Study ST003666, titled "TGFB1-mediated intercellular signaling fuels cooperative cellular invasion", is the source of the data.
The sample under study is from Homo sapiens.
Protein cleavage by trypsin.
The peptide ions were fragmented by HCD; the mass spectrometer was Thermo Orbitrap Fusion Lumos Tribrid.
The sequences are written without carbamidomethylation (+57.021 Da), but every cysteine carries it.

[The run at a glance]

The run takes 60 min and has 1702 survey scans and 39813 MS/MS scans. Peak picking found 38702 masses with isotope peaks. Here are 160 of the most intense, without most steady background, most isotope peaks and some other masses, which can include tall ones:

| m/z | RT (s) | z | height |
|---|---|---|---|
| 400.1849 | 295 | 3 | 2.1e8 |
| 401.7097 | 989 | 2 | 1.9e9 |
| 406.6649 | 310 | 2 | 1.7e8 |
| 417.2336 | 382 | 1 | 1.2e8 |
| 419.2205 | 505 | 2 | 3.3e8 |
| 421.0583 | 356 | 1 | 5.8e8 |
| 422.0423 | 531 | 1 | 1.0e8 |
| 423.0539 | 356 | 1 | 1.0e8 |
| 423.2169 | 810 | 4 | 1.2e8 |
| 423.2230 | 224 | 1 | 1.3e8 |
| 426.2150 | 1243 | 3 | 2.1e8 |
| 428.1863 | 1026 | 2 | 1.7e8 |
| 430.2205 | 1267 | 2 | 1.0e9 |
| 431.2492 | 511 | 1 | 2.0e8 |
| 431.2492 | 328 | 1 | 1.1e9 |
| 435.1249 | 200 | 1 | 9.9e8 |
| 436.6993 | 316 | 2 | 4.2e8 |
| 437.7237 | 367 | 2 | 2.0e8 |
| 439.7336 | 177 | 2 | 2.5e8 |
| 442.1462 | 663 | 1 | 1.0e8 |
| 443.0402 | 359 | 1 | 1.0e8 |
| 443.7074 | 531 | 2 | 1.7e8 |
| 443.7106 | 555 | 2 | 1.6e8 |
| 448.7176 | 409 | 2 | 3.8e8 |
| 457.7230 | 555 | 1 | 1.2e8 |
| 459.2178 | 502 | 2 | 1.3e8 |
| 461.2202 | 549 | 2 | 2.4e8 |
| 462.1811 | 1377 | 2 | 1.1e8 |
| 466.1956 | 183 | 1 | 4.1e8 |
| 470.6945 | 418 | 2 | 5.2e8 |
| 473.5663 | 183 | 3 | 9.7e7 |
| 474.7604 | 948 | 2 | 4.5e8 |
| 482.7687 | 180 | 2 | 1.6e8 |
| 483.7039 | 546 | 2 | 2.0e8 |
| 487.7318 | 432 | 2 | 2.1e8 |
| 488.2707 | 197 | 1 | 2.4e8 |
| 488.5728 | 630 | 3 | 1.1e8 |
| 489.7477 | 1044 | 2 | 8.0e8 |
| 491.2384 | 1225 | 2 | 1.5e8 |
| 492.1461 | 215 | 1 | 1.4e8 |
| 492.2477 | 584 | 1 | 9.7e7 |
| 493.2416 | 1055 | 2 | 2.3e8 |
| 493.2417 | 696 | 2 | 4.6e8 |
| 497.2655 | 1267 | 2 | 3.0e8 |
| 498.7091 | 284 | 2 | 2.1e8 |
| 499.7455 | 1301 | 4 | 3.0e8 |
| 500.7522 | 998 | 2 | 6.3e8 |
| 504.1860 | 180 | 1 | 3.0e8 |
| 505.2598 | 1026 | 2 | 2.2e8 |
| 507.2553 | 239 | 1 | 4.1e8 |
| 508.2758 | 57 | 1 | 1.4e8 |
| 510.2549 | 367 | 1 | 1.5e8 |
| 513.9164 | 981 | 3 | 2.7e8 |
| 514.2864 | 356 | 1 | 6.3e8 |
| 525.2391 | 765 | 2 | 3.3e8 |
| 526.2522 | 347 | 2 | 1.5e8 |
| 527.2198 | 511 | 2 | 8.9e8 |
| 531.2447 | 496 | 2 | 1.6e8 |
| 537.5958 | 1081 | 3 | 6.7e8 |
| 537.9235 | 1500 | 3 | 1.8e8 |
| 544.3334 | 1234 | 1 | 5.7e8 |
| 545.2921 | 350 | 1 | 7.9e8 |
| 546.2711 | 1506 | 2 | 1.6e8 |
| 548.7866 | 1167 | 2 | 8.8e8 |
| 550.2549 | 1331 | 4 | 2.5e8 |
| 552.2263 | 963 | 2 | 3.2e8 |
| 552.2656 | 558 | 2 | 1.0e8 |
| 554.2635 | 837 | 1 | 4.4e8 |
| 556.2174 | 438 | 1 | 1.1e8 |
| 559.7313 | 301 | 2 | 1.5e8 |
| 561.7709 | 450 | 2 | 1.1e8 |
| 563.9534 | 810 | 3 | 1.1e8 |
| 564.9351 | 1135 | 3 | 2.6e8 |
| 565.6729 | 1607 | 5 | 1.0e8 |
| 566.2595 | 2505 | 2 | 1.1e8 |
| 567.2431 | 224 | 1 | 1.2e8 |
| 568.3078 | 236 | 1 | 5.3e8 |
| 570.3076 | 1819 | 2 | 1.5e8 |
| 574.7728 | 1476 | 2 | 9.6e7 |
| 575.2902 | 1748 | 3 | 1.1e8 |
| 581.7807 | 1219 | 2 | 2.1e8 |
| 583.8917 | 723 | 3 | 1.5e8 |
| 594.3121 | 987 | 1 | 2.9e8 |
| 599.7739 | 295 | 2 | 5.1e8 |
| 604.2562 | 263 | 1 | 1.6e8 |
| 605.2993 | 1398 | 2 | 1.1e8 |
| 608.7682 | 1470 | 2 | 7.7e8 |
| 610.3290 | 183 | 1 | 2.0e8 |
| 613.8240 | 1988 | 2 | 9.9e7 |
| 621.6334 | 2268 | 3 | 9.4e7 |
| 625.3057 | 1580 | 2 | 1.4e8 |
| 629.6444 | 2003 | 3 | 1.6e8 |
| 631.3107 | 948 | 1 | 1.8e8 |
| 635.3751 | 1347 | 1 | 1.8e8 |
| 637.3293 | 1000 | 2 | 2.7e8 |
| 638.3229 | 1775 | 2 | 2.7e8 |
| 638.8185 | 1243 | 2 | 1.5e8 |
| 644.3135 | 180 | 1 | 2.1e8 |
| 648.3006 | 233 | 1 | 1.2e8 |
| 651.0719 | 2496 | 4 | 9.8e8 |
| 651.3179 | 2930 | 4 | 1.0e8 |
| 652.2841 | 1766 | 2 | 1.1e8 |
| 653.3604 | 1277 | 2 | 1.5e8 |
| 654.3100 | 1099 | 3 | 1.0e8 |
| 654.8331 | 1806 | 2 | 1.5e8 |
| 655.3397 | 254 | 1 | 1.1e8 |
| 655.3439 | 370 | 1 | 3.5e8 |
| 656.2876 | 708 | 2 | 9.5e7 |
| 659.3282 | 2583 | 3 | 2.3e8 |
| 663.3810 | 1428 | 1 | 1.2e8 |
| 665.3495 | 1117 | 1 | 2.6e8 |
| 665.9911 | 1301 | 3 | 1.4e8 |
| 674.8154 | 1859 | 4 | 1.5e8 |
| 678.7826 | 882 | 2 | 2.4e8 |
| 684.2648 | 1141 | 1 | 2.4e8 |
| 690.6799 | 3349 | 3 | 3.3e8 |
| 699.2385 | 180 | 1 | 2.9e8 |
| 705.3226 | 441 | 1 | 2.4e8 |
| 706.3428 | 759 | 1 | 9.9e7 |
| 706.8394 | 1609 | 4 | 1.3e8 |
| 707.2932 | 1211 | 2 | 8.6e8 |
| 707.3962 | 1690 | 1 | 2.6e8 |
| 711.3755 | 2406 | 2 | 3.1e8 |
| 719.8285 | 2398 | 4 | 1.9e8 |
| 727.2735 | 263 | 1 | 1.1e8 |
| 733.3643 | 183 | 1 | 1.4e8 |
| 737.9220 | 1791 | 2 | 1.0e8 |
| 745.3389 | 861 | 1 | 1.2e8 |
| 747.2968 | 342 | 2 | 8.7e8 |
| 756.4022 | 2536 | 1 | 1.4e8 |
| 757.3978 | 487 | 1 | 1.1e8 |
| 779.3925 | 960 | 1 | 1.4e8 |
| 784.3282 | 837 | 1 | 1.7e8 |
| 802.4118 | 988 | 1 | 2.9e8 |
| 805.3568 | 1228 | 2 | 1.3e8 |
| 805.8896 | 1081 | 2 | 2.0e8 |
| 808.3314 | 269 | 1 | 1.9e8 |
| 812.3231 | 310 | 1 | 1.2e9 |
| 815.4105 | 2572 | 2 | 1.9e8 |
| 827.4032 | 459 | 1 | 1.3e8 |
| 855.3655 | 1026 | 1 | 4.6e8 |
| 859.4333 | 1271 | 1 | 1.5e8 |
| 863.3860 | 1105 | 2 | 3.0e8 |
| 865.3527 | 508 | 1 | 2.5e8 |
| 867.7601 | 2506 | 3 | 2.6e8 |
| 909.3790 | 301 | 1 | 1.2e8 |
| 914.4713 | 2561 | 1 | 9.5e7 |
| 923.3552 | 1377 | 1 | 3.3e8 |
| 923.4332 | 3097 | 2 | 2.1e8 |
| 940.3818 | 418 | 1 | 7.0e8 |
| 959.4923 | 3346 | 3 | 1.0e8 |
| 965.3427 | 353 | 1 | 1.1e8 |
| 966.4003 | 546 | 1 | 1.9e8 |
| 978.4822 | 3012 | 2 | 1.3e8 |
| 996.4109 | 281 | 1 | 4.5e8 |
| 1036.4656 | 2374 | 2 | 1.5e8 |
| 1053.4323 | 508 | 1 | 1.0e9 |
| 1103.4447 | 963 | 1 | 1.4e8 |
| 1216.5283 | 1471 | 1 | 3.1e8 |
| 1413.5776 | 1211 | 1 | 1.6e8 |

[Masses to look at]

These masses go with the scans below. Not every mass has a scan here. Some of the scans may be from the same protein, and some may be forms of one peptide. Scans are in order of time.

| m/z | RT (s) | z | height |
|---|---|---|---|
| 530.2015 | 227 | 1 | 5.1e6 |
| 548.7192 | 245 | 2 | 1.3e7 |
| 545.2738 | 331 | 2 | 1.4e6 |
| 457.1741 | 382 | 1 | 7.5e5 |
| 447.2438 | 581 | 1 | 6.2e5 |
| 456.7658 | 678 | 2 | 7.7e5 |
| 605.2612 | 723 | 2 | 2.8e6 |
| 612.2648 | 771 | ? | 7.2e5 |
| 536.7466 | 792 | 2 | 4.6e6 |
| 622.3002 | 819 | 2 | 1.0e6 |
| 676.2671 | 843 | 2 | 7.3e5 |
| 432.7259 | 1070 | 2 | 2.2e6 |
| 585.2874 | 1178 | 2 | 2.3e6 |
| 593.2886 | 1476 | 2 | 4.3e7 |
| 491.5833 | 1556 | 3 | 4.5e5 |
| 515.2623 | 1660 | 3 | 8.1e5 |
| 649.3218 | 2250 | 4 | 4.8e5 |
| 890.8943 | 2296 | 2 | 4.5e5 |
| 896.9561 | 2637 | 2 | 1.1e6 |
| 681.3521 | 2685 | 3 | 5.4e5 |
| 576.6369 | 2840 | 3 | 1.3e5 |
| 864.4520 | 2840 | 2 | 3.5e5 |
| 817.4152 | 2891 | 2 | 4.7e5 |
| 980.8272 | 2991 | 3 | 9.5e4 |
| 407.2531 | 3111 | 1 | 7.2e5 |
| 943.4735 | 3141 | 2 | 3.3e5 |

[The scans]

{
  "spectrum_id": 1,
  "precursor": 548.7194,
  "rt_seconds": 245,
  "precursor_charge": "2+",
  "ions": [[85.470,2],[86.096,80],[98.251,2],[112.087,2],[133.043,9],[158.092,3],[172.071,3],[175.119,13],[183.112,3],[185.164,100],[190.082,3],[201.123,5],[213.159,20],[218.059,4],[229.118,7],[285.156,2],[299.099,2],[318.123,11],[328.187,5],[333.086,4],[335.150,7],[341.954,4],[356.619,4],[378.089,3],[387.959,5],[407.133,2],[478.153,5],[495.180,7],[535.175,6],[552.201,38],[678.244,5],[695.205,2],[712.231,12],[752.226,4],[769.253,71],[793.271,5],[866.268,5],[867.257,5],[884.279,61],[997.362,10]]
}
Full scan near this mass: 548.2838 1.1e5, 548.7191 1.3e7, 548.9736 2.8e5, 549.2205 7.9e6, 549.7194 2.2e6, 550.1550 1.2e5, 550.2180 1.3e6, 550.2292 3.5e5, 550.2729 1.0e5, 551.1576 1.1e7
Annotation:
185.164: a2
86.096: imm(L/I)
769.253: y6
884.279: y7
552.201: y4
213.159: b2
175.119: y1
712.231: y5
318.123: y2-NH3
997.362: y8
133.043: imm(C(cam))
335.150: y2
495.180: y3
229.118: int(LD)
535.175: y4-NH3
478.153: y3-NH3
328.187: b3
866.268: y7-H2O
867.257: y7-NH3
201.123: int(LD-CO)
752.226: y6-NH3
356.619: y5++
218.059: int(GC)
333.086: int(DGC)
378.089: int(CGC)
158.092: y1-NH3
695.205: y5-NH3
112.087: imm(R-NH3)
Best candidate: VLDGCGCCR - 99%
From: CCN family member 2 (CCN2, P29279) (or a close relative)

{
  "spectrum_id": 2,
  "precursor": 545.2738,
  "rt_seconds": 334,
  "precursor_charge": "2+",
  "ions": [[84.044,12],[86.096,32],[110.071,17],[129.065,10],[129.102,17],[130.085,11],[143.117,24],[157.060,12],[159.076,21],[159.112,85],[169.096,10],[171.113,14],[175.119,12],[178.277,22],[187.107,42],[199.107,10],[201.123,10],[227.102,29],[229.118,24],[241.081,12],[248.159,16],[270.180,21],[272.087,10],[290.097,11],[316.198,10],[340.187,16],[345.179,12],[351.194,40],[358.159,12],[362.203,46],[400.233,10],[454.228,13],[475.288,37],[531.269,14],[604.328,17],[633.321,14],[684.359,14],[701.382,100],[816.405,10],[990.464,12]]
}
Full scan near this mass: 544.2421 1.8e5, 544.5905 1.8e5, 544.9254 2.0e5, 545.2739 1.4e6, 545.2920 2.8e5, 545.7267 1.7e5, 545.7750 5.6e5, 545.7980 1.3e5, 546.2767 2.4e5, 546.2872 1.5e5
Annotation:
701.382: y6
159.112: a2
362.203: y3
187.107: b2
351.194: y6++
475.288: y4
86.096: imm(L/I)
227.102: int(PE)
604.328: y5
129.102: y1-H2O
248.159: y2
340.187: int(PEI)
684.359: y6-NH3
454.228: int(PEIN)
345.179: y3-NH3
990.464: y9
84.044: imm(E-H2O)
130.085: y1-NH3
290.097: int(SSD)
199.107: int(PE-CO)
272.087: int(SSD-H2O)
816.405: y7
169.096: b2-H2O
Best candidate: VSSDPEINTK - 99%
From: Nuclear migration protein nudC (NUDC, Q9Y266)

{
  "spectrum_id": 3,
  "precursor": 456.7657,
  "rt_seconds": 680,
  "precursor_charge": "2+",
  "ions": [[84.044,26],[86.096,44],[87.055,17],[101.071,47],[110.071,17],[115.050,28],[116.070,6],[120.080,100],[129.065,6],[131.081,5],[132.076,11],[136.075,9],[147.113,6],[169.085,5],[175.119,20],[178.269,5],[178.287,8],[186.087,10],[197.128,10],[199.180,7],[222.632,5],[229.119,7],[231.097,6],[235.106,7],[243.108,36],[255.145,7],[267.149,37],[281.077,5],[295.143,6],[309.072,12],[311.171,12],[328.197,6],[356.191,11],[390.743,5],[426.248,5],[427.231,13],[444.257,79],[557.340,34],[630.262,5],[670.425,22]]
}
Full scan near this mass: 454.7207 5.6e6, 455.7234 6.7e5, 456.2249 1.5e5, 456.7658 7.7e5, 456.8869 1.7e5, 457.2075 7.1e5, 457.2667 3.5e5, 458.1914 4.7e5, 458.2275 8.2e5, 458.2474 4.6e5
Annotation:
444.257: y4
101.071: imm(Q)
86.096: imm(L/I)
243.108: b3
557.340: y5
115.050: b2
84.044: imm(Q-NH3)
670.425: y6
175.119: y1
87.055: a2
427.231: y4-NH3
356.191: b4
186.087: int(GQ)
328.197: a4
390.743: y7-H2O++
426.248: y4-H2O
222.632: y4++
Best candidate: GGQIIPTAR - 99%
From: Elongation factor 2 (EEF2, P13639) (or a close relative)

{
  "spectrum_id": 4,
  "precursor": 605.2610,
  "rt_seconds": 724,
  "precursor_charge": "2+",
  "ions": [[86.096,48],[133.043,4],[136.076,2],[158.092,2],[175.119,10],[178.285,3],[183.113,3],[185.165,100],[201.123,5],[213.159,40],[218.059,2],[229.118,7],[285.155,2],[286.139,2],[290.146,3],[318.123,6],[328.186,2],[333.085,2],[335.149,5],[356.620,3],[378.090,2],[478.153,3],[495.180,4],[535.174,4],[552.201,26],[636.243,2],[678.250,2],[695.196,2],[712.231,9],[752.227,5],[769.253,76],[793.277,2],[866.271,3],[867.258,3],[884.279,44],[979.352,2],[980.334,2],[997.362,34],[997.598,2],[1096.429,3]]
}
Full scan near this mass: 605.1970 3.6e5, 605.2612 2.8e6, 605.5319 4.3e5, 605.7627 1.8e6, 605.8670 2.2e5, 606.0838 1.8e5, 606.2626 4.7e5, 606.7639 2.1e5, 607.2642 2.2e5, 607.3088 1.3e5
Against scan 1, this peptide measures about 113.08 Da heavier. Shared peaks include that scan's y2, y3, y4, y5, y5++, y6, y7 and y8.
Annotation:
185.165: a2
769.253: y6
86.096: imm(L/I)
884.279: y7
213.159: b2
997.362: y8
552.201: y4
175.119: y1
712.231: y5
229.118: int(LD)
318.123: y2-NH3
201.123: int(LD-CO)
335.149: y2
752.227: y6-NH3
535.174: y4-NH3
133.043: imm(C(cam))
495.180: y3
867.258: y7-NH3
1096.429: y9
478.153: y3-NH3
356.620: y5++
866.271: y7-H2O
286.139: int(LDG)
980.334: y8-NH3
328.186: int(VLD)
218.059: int(GC)
158.092: y1-NH3
979.352: y8-H2O
378.090: int(CGC)
333.085: int(DGC)
Best candidate: LVLDGCGCCR - 99%
From: CCN family member 2 (CCN2, P29279) (or a close relative)

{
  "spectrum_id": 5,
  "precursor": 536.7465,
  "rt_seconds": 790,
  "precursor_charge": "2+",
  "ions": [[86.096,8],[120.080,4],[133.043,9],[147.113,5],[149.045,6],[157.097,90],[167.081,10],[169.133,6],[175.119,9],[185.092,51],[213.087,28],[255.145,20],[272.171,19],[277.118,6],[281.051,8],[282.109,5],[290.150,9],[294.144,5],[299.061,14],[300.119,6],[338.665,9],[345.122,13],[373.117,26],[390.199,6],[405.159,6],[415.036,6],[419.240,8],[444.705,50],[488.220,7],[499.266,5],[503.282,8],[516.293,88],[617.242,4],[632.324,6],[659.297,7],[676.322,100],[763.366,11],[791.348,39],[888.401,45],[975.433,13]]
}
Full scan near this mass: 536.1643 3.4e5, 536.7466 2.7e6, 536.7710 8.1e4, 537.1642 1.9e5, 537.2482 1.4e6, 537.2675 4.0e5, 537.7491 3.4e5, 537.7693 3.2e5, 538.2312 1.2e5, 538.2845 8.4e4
Annotation:
676.322: y5
157.097: a2
516.293: y4
185.092: b2
444.705: y7++
888.401: y7
791.348: y6
213.087: int(PD)
373.117: int(PDC)
255.145: y2-NH3
272.171: y2
975.433: y8
167.081: b2-H2O
133.043: imm(C(cam))
338.665: y5++
175.119: y1
419.240: y3
488.220: y8++
659.297: y5-NH3
300.119: int(SPD)
405.159: int(CPF)
499.266: y4-NH3
282.109: int(SPD-H2O)
617.242: int(PDCPF)
120.080: imm(F)
Best candidate: PSPDCPFPR - 99%
From: CCN family member 2 (CCN2, P29279)

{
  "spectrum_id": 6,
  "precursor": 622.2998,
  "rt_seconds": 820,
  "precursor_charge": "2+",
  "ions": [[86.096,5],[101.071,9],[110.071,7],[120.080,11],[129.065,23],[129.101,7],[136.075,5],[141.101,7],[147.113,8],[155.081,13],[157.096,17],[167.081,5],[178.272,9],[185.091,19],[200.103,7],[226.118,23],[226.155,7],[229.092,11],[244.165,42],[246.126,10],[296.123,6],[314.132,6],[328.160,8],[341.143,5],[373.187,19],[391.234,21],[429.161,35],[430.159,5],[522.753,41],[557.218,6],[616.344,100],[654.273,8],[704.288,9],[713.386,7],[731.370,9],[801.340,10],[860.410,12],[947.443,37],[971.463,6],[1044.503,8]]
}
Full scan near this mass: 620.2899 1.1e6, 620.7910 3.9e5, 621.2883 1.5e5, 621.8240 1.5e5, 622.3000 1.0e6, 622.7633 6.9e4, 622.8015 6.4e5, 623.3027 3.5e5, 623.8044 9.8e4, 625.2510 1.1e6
Annotation:
616.344: y5
244.165: y2
522.753: y9++
947.443: y8
429.161: int(PSED)
129.065: b2
226.118: int(PQ)
391.234: y3
185.091: int(PS)
373.187: int(PQF)
157.096: int(PS-CO)
860.410: y7
120.080: imm(F)
731.370: y6
101.071: a2
147.113: y1
1044.503: y9
654.273: int(PSEDPQ)
129.101: y1-H2O
200.103: b3
226.155: y2-H2O
314.132: int(PSE)
296.123: int(PSE-H2O)
341.143: int(DPQ)
167.081: int(PS-H2O)
Best candidate: AGAPSEDPQFPK - 99%
From: Sulfhydryl oxidase 1 (QSOX1, O00391)

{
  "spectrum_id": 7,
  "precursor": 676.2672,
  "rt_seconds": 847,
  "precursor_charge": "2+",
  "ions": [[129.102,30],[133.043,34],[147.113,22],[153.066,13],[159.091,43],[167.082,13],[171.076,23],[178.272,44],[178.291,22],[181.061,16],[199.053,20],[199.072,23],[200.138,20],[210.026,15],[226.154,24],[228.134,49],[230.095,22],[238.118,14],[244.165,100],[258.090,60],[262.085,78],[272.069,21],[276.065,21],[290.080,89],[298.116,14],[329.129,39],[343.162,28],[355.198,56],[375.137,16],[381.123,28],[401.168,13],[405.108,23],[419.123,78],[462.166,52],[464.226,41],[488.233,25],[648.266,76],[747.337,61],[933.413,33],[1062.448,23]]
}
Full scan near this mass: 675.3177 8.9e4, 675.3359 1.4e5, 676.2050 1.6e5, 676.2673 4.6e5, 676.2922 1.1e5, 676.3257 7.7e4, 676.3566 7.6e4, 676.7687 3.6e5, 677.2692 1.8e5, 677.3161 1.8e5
Annotation:
244.165: y2
290.080: b2
419.123: b3
262.085: a2
648.266: y5
747.337: y6
355.198: y3-H2O
159.091: imm(W)
133.043: a1
933.413: y7
129.102: y1-H2O
488.233: y4
226.154: y2-H2O
405.108: int(CDE)
1062.448: y8
147.113: y1
276.065: int(CD)
272.069: b2-H2O
Best candidate: CEEWVCDEPK - 99%
From: CCN family member 2 (CCN2, P29279)

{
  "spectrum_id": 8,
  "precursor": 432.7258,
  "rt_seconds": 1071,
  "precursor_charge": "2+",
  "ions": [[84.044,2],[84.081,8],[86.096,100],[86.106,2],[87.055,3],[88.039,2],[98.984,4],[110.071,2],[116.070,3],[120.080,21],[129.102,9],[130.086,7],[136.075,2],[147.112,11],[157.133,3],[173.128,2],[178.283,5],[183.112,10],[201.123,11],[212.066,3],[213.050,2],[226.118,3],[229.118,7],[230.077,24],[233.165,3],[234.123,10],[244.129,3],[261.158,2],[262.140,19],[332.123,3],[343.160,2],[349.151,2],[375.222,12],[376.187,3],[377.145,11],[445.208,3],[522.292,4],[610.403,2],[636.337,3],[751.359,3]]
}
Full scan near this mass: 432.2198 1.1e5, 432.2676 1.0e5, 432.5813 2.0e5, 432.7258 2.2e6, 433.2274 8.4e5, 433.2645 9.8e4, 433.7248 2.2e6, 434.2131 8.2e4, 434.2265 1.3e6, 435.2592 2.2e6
Annotation:
86.096: imm(L/I)
230.077: int(DN)
120.080: imm(F)
262.140: y2
375.222: y3
201.123: a2
377.145: int(DNF)
147.112: y1
129.102: y1-H2O
84.081: imm(K-NH3)
130.086: y1-NH3
229.118: b2
522.292: y4
751.359: y6
233.165: int(FL-CO)
87.055: imm(N)
636.337: y5
376.187: y6++
244.129: y2-H2O
88.039: imm(D)
261.158: int(FL)
343.160: b3
Best candidate: LDNFLDK - 99%
From: Elongation factor 2 (EEF2, P13639)

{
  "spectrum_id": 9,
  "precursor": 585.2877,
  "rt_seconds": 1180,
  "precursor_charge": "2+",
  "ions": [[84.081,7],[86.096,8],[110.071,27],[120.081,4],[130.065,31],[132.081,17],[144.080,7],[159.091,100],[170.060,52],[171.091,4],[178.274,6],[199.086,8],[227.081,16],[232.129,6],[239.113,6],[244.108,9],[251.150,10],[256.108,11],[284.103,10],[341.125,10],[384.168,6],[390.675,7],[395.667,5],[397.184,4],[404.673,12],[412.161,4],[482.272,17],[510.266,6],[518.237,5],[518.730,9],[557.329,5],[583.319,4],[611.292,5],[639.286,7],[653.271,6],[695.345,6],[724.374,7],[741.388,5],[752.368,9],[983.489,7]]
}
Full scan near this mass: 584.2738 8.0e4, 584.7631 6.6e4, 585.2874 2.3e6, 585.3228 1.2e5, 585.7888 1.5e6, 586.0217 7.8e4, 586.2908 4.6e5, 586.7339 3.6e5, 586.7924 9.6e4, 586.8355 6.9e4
Annotation: none made
Best candidate: no confident match

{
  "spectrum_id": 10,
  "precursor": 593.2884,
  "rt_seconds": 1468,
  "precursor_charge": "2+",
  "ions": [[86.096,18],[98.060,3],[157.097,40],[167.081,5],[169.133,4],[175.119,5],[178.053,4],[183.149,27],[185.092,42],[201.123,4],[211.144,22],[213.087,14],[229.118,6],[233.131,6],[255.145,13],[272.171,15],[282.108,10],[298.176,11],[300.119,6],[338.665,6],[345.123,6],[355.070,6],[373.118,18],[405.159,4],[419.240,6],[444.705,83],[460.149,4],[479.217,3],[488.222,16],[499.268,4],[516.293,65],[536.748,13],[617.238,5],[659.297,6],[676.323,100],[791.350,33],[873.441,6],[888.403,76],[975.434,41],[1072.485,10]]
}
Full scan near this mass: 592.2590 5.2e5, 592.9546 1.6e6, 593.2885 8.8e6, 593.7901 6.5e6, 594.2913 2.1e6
Against scan 5, this peptide measures about 113.08 Da heavier. Recurring here: that scan's y4, y5, y5++, y6, y7, y7++, y8 and y8++. Shifted by that mass: scan 5's b2 to 298.176 (b3 here).
Annotation:
676.323: y5
444.705: y7++
888.403: y7
516.293: y4
185.092: int(PS)
975.434: y8
157.097: int(PS-CO)
791.350: y6
183.149: a2
211.144: b2
86.096: imm(L/I)
373.118: int(PDC)
488.222: y8++
272.171: y2
213.087: int(PD)
536.748: y9++
255.145: y2-NH3
298.176: b3
1072.485: y9
282.108: int(SPD-H2O)
338.665: y5++
659.297: y5-NH3
300.119: int(SPD)
419.240: y3
167.081: int(PS-H2O)
175.119: y1
617.238: int(PDCPF)
405.159: int(CPF)
460.149: int(SPDC)
499.268: y4-NH3
479.217: y8-H2O++
Best candidate: LPSPDCPFPR - 99%
From: CCN family member 2 (CCN2, P29279)

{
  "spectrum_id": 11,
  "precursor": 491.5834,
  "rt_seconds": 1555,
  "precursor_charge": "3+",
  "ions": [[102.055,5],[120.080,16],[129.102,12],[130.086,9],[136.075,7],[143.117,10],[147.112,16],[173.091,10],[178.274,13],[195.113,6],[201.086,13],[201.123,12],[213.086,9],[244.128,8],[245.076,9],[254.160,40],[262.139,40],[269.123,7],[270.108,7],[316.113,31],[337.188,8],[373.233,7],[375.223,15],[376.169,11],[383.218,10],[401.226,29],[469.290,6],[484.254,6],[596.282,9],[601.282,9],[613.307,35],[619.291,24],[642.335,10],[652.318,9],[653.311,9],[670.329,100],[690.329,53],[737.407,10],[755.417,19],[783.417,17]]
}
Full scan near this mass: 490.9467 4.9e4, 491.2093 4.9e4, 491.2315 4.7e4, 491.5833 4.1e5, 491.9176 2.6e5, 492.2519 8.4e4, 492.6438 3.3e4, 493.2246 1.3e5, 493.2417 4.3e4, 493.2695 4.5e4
Annotation:
670.329: b6
690.329: y6
262.139: y2
254.160: b2
613.307: b5
316.113: int(AED)
401.226: b3
619.291: y5
755.417: a7
783.417: b7
120.080: imm(F)
147.112: y1
375.223: y3
201.086: int(AE)
129.102: y1-H2O
173.091: int(AE-CO)
642.335: a6
383.218: b3-H2O
245.076: int(ED)
601.282: y5-H2O
652.318: b6-H2O
596.282: b5-NH3
130.086: y1-NH3
213.086: int(PD)
244.128: y2-H2O
270.108: int(PDG)
373.233: a3
102.055: imm(E)
Best candidate: RPFPDGLAEDIDK - 99%
From: Elongation factor 2 (EEF2, P13639)

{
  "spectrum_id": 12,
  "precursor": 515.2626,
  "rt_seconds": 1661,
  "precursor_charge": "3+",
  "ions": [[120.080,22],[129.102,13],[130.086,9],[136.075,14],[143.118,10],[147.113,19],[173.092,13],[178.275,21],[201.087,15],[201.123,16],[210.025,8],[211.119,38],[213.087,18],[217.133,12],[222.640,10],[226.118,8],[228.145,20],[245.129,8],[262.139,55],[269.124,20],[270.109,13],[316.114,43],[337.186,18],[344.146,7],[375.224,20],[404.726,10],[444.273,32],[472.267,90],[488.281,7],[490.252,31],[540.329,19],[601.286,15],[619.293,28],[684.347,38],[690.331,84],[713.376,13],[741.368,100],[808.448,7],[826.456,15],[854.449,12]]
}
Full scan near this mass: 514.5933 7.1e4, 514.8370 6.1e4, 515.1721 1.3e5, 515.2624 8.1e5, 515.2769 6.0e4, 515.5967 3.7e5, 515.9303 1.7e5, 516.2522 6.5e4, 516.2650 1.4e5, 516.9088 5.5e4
Relative to scan 11, this peptide measures about 71.04 Da heavier. Shared peaks include scan 11's y1, y2, y3, y5 and y6. Shifted by that mass: scan 11's b3 to 472.267 (b4 here), b5 to 684.347 (b6 here), b6 to 741.368 (b7 here), b7 to 854.449 (b8 here).
Annotation:
741.368: b7
472.267: b4
690.331: y6
262.139: y2
316.114: int(AED)
211.119: b2-NH3
684.347: b6
444.273: a4
490.252: y4
619.293: y5
120.080: imm(F)
375.224: y3
228.145: b2
147.113: y1
213.087: int(PD)
826.456: a8
201.087: int(AE)
601.286: y5-H2O
173.092: int(AE-CO)
129.102: y1-H2O
713.376: a7
270.109: int(PDG)
217.133: int(PF-CO)
854.449: b8
130.086: y1-NH3
245.129: int(PF)
344.146: int(DID)
Best candidate: ARPFPDGLAEDIDK - 99%
From: Elongation factor 2 (EEF2, P13639)

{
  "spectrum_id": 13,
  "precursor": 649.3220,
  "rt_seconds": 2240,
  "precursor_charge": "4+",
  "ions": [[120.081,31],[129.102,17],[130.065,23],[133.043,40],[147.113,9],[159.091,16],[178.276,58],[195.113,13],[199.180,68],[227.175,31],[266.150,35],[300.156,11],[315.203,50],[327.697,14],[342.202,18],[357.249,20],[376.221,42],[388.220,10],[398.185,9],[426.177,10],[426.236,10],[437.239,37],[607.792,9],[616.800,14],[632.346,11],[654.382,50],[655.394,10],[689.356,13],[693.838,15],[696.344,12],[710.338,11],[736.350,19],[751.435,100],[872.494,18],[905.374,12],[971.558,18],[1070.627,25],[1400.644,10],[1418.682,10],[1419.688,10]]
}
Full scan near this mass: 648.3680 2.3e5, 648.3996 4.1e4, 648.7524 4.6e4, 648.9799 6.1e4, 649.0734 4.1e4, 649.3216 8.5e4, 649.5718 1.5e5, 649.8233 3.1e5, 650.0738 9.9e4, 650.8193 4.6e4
Annotation:
751.435: y7
199.180: a2
654.382: y6
315.203: y3
376.221: y7++
133.043: imm(C(cam))
437.239: int(PPLE)
266.150: int(PPA)
227.175: b2
342.202: b3
129.102: y1-H2O
159.091: imm(W)
327.697: y6++
616.800: b11++
195.113: int(PP)
300.156: int(IDA)
1419.688: b12 isotope
1418.682: b12
426.236: y4-H2O
607.792: b11-H2O++
147.113: y1
Best candidate: LIDALESHHDTWPPACPPLEPAK - 90%
From: Sulfhydryl oxidase 1 (QSOX1, O00391)

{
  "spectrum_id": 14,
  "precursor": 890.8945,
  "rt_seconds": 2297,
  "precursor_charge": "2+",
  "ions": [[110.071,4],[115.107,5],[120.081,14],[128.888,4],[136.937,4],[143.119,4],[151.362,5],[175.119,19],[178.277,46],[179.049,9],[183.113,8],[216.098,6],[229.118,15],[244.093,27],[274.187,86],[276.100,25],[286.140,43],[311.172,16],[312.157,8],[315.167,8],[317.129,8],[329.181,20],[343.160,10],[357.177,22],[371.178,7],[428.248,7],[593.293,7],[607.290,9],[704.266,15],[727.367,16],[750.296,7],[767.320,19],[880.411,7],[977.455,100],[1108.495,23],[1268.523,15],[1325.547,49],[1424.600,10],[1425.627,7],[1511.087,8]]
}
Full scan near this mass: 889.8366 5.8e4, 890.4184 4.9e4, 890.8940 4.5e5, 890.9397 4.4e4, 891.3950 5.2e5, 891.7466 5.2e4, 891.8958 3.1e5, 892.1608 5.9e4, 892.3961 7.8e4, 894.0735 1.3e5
Annotation:
977.455: y8
274.187: y2
1325.547: y11
286.140: b3
244.093: int(DGA)
1108.495: y9
357.177: b4
329.181: a4
767.320: y6
175.119: y1
1268.523: y10
229.118: b2
343.160: int(DGAV)
607.290: y5
317.129: int(VGC)
371.178: int(PLC)
750.296: y6-NH3
Best candidate: LDGAVGCMPLCSMDVR - 99%
From: CCN family member 2 (CCN2, P29279)

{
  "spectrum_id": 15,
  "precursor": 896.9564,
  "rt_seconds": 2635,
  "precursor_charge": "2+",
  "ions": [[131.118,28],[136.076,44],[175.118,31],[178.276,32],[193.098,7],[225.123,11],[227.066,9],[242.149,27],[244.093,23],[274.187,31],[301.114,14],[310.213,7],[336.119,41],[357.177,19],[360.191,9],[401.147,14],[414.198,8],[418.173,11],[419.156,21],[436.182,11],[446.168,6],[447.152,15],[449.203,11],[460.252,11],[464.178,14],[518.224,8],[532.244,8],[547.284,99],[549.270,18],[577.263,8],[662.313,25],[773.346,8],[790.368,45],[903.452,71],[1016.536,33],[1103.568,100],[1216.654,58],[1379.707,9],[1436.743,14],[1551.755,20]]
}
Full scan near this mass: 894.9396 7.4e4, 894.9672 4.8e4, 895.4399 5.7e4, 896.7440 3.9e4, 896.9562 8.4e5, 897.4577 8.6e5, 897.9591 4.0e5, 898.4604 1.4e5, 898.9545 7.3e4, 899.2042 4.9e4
Annotation:
1103.568: y10
547.284: y5
903.452: y8
1216.654: y11
790.368: y7
136.076: imm(Y)
336.119: int(DGY)
1016.536: y9
175.118: y1
274.187: y2
242.149: b2
662.313: y6
244.093: int(QD)
1551.755: y14
357.177: b3
549.270: a5
464.178: int(QDGY)
301.114: int(QDG)
1436.743: y13
460.252: y4
449.203: int(DGYL)
225.123: b2-NH3
1379.707: y12
773.346: y7-NH3
414.198: b4
577.263: b5
Best candidate: IQDGYLSLLQDSGEVR - 99%
From: Eukaryotic translation initiation factor 5A-1 (EIF5A, P63241)

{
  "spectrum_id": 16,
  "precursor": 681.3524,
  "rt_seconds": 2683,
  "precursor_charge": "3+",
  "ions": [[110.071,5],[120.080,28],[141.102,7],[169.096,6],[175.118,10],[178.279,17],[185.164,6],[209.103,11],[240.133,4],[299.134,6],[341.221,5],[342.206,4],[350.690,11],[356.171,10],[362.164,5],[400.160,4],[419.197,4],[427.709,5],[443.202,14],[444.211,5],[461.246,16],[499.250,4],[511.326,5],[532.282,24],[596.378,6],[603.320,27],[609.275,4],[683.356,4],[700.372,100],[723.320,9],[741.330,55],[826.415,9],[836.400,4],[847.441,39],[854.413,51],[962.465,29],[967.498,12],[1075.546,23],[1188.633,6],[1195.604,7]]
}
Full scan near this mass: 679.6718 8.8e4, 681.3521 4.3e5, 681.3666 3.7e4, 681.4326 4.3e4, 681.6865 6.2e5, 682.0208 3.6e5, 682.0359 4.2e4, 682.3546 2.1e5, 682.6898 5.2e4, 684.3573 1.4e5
Annotation:
700.372: y8
741.330: b7
854.413: b8
847.441: y9
962.465: y10
120.080: imm(F)
603.320: y7
532.282: y6
1075.546: y11
461.246: y5
443.202: b4
967.498: b9
209.103: b2
350.690: y8++
175.118: y1
356.171: b3
826.415: a8
723.320: b7-H2O
141.102: int(PA-CO)
1195.604: b11
169.096: int(PA)
1188.633: y12
299.134: int(PSN)
362.164: b7-H2O++
427.709: b8++
110.071: imm(H)
240.133: int(PAA)
836.400: b8-H2O
419.197: b8-NH3++
609.275: b6-H2O
Best candidate: AHFSPSNIILDFPAAGSAAR - 99%
From: Sulfhydryl oxidase 1 (QSOX1, O00391)

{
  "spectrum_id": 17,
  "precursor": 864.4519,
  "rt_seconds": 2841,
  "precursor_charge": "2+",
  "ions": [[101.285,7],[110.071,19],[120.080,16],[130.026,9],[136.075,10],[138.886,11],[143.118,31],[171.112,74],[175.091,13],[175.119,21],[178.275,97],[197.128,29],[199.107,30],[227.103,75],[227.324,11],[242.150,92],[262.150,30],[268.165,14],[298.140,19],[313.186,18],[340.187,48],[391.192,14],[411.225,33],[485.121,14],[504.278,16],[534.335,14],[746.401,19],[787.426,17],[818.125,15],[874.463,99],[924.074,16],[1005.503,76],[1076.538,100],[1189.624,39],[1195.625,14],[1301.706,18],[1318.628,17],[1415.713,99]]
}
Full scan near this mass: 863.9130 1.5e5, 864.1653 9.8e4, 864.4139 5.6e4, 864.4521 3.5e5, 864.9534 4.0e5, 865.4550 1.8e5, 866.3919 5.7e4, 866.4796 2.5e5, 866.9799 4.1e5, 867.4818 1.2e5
Annotation:
1076.538: y10
1415.713: y13
874.463: y8
242.150: b3
1005.503: y9
227.103: int(PE)
171.112: b2
340.187: int(PEL)
1189.624: y11
411.225: int(APEL)
143.118: a2
262.150: y2
199.107: int(PE-CO)
175.119: y1
298.140: int(APE)
746.401: y6
313.186: b4
504.278: y4
391.192: y3
Best candidate: VAAAPELAMGALELESR - 99%
From: Sulfhydryl oxidase 1 (QSOX1, O00391)

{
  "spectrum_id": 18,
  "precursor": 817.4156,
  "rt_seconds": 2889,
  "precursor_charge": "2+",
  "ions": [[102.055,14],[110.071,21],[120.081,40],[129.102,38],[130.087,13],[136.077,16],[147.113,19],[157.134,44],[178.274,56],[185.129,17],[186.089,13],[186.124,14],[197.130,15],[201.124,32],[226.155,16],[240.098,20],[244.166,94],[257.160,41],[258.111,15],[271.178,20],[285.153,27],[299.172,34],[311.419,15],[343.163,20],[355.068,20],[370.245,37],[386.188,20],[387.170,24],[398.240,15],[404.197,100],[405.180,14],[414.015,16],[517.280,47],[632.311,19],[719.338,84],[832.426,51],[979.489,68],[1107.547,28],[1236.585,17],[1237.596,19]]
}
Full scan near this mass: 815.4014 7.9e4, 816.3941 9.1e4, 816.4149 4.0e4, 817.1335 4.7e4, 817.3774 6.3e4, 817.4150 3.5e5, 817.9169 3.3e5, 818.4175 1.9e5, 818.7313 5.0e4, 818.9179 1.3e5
Annotation:
404.197: y3
244.166: y2
719.338: y6
979.489: y8
832.426: y7
517.280: y4
157.134: a2
120.081: imm(F)
129.102: y1-H2O
370.245: a5
299.172: b4
201.124: int(IS)
1107.547: y9
387.170: y3-NH3
343.163: int(GGVE)
240.098: int(EQ-H2O)
271.178: a4
386.188: y3-H2O
1237.596: y10 isotope
147.113: y1
632.311: y5
185.129: b2
1236.585: y10
226.155: y2-H2O
258.111: int(EQ)
398.240: b5
102.055: imm(E)
405.180: int(EQF)
186.089: int(AGG)
130.087: y1-NH3
Best candidate: LAGGVEQFISDICPK - 99%
From: CD9 antigen (CD9, P21926)

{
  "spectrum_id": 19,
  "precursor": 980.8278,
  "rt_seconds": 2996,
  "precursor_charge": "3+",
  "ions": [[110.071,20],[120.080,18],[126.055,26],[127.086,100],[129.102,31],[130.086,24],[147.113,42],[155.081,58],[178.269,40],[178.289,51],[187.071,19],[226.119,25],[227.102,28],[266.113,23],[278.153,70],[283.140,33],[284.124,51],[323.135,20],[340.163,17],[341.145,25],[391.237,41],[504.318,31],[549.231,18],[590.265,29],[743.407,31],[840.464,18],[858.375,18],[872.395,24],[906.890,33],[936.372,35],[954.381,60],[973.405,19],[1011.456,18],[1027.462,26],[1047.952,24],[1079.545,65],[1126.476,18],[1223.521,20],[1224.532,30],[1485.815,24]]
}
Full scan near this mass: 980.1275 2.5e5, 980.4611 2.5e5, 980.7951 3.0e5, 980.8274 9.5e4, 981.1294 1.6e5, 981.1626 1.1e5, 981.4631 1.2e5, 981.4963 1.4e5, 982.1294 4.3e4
Annotation:
1079.545: y11
954.381: b9
284.124: int(PGE)
391.237: int(PPPV)
936.372: b9-H2O
504.318: int(PPPVL)
743.407: y15++
226.119: int(PGA)
341.145: b6++
1485.815: y15
266.113: int(PGE-H2O)
110.071: imm(H)
840.464: y17++
Best candidate: EDHGLETGDPPLPPPPVLPGPGEELPGAR - 60%; else anything else - 40%
From: Uncharacterized protein C9orf40 (C9orf40, Q8IXQ3), if the peptide is right

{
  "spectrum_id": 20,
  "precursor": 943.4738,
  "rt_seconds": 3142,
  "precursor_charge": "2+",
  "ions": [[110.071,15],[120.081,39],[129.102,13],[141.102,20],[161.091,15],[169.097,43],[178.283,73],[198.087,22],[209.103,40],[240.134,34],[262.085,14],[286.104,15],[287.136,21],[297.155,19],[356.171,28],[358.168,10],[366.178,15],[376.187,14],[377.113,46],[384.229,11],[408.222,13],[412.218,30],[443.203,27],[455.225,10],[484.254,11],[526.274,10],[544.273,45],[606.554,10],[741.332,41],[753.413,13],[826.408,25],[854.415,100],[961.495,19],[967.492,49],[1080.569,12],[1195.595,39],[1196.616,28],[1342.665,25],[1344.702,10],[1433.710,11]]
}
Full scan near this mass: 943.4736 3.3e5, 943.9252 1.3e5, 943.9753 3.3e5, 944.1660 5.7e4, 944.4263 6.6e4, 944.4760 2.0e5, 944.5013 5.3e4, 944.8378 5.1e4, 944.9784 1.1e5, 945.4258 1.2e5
Against scan 16, this peptide measures about 156.10 Da lighter. The peaks in common include scan 16's b2, b3, b4, b7, b8, b9 and b11. Moved by the same mass: scan 16's y6 to 376.187 (y5 here), y8 to 544.273 (y7 here).
Annotation:
854.415: b8
967.492: b9
544.273: y7
169.097: int(PA)
741.332: b7
209.103: b2
1195.595: b11
120.081: imm(F)
240.134: int(PAA)
412.218: int(PSNI)
356.171: b3
443.203: b4
1342.665: b12
287.136: y4-H2O
141.102: int(PA-CO)
297.155: int(PAAG)
161.091: y2
110.071: imm(H)
376.187: y5
1080.569: b10
484.254: b9++
358.168: y5-H2O
455.225: int(PAAGSA)
Best candidate: AHFSPSNIILDFPAAGSAA - 99%
From: Sulfhydryl oxidase 1 (QSOX1, O00391)

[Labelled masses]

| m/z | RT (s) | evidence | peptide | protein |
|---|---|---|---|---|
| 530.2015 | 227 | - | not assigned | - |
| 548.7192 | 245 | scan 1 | VLDGCGCCR | CCN2 (or a close relative) |
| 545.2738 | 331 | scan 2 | VSSDPEINTK | NUDC |
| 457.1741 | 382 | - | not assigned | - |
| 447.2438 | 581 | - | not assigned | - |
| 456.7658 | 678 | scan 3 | GGQIIPTAR | EEF2 (or a close relative) |
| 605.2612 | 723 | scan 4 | LVLDGCGCCR | CCN2 (or a close relative) |
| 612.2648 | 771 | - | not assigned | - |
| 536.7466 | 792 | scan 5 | PSPDCPFPR | CCN2 |
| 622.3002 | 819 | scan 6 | AGAPSEDPQFPK | QSOX1 |
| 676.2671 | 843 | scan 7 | CEEWVCDEPK | CCN2 |
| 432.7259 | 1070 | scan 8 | LDNFLDK | EEF2 |
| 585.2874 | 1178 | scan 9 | not assigned | - |
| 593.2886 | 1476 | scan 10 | LPSPDCPFPR | CCN2 |
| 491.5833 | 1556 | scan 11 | RPFPDGLAEDIDK | EEF2 |
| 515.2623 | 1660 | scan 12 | ARPFPDGLAEDIDK | EEF2 |
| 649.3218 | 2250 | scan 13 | LIDALESHHDTWPPACPPLEPAK | QSOX1 |
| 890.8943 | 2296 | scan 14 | LDGAVGCMPLCSMDVR | CCN2 |
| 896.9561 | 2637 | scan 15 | IQDGYLSLLQDSGEVR | EIF5A |
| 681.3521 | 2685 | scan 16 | AHFSPSNIILDFPAAGSAAR | QSOX1 |
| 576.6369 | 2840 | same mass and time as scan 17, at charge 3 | VAAAPELAMGALELESR | QSOX1 |
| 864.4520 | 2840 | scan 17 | VAAAPELAMGALELESR | QSOX1 |
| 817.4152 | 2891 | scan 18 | LAGGVEQFISDICPK | CD9 |
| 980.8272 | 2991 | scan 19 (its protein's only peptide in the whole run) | EDHGLETGDPPLPPPPVLPGPGEELPGAR (uncertain) | C9orf40, if the peptide is right (rests on one peptide) |
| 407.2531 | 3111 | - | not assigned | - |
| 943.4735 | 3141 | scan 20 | AHFSPSNIILDFPAAGSAA | QSOX1 |

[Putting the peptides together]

- Scans 1, 4, 5, 7, 10 and 14: 6 peptides of CCN family member 2 (CCN2, P29279). These scans cover residues 49-58, 127-152 and 161-170 of its 349 residues. 2 of the peptides could also come from a close relative.
- Scans 3, 8, 11 and 12: 4 peptides of Elongation factor 2 (EEF2, P13639). These scans cover residues 606-619, 718-726 and 851-857 of its 858 residues. 1 of the peptides could also come from a close relative.
- Scans 6, 13, 16, 17 and 20: 5 peptides of Sulfhydryl oxidase 1 (QSOX1, O00391). These scans cover residues 150-172, 489-500, 533-552 and 558-574 of its 747 residues.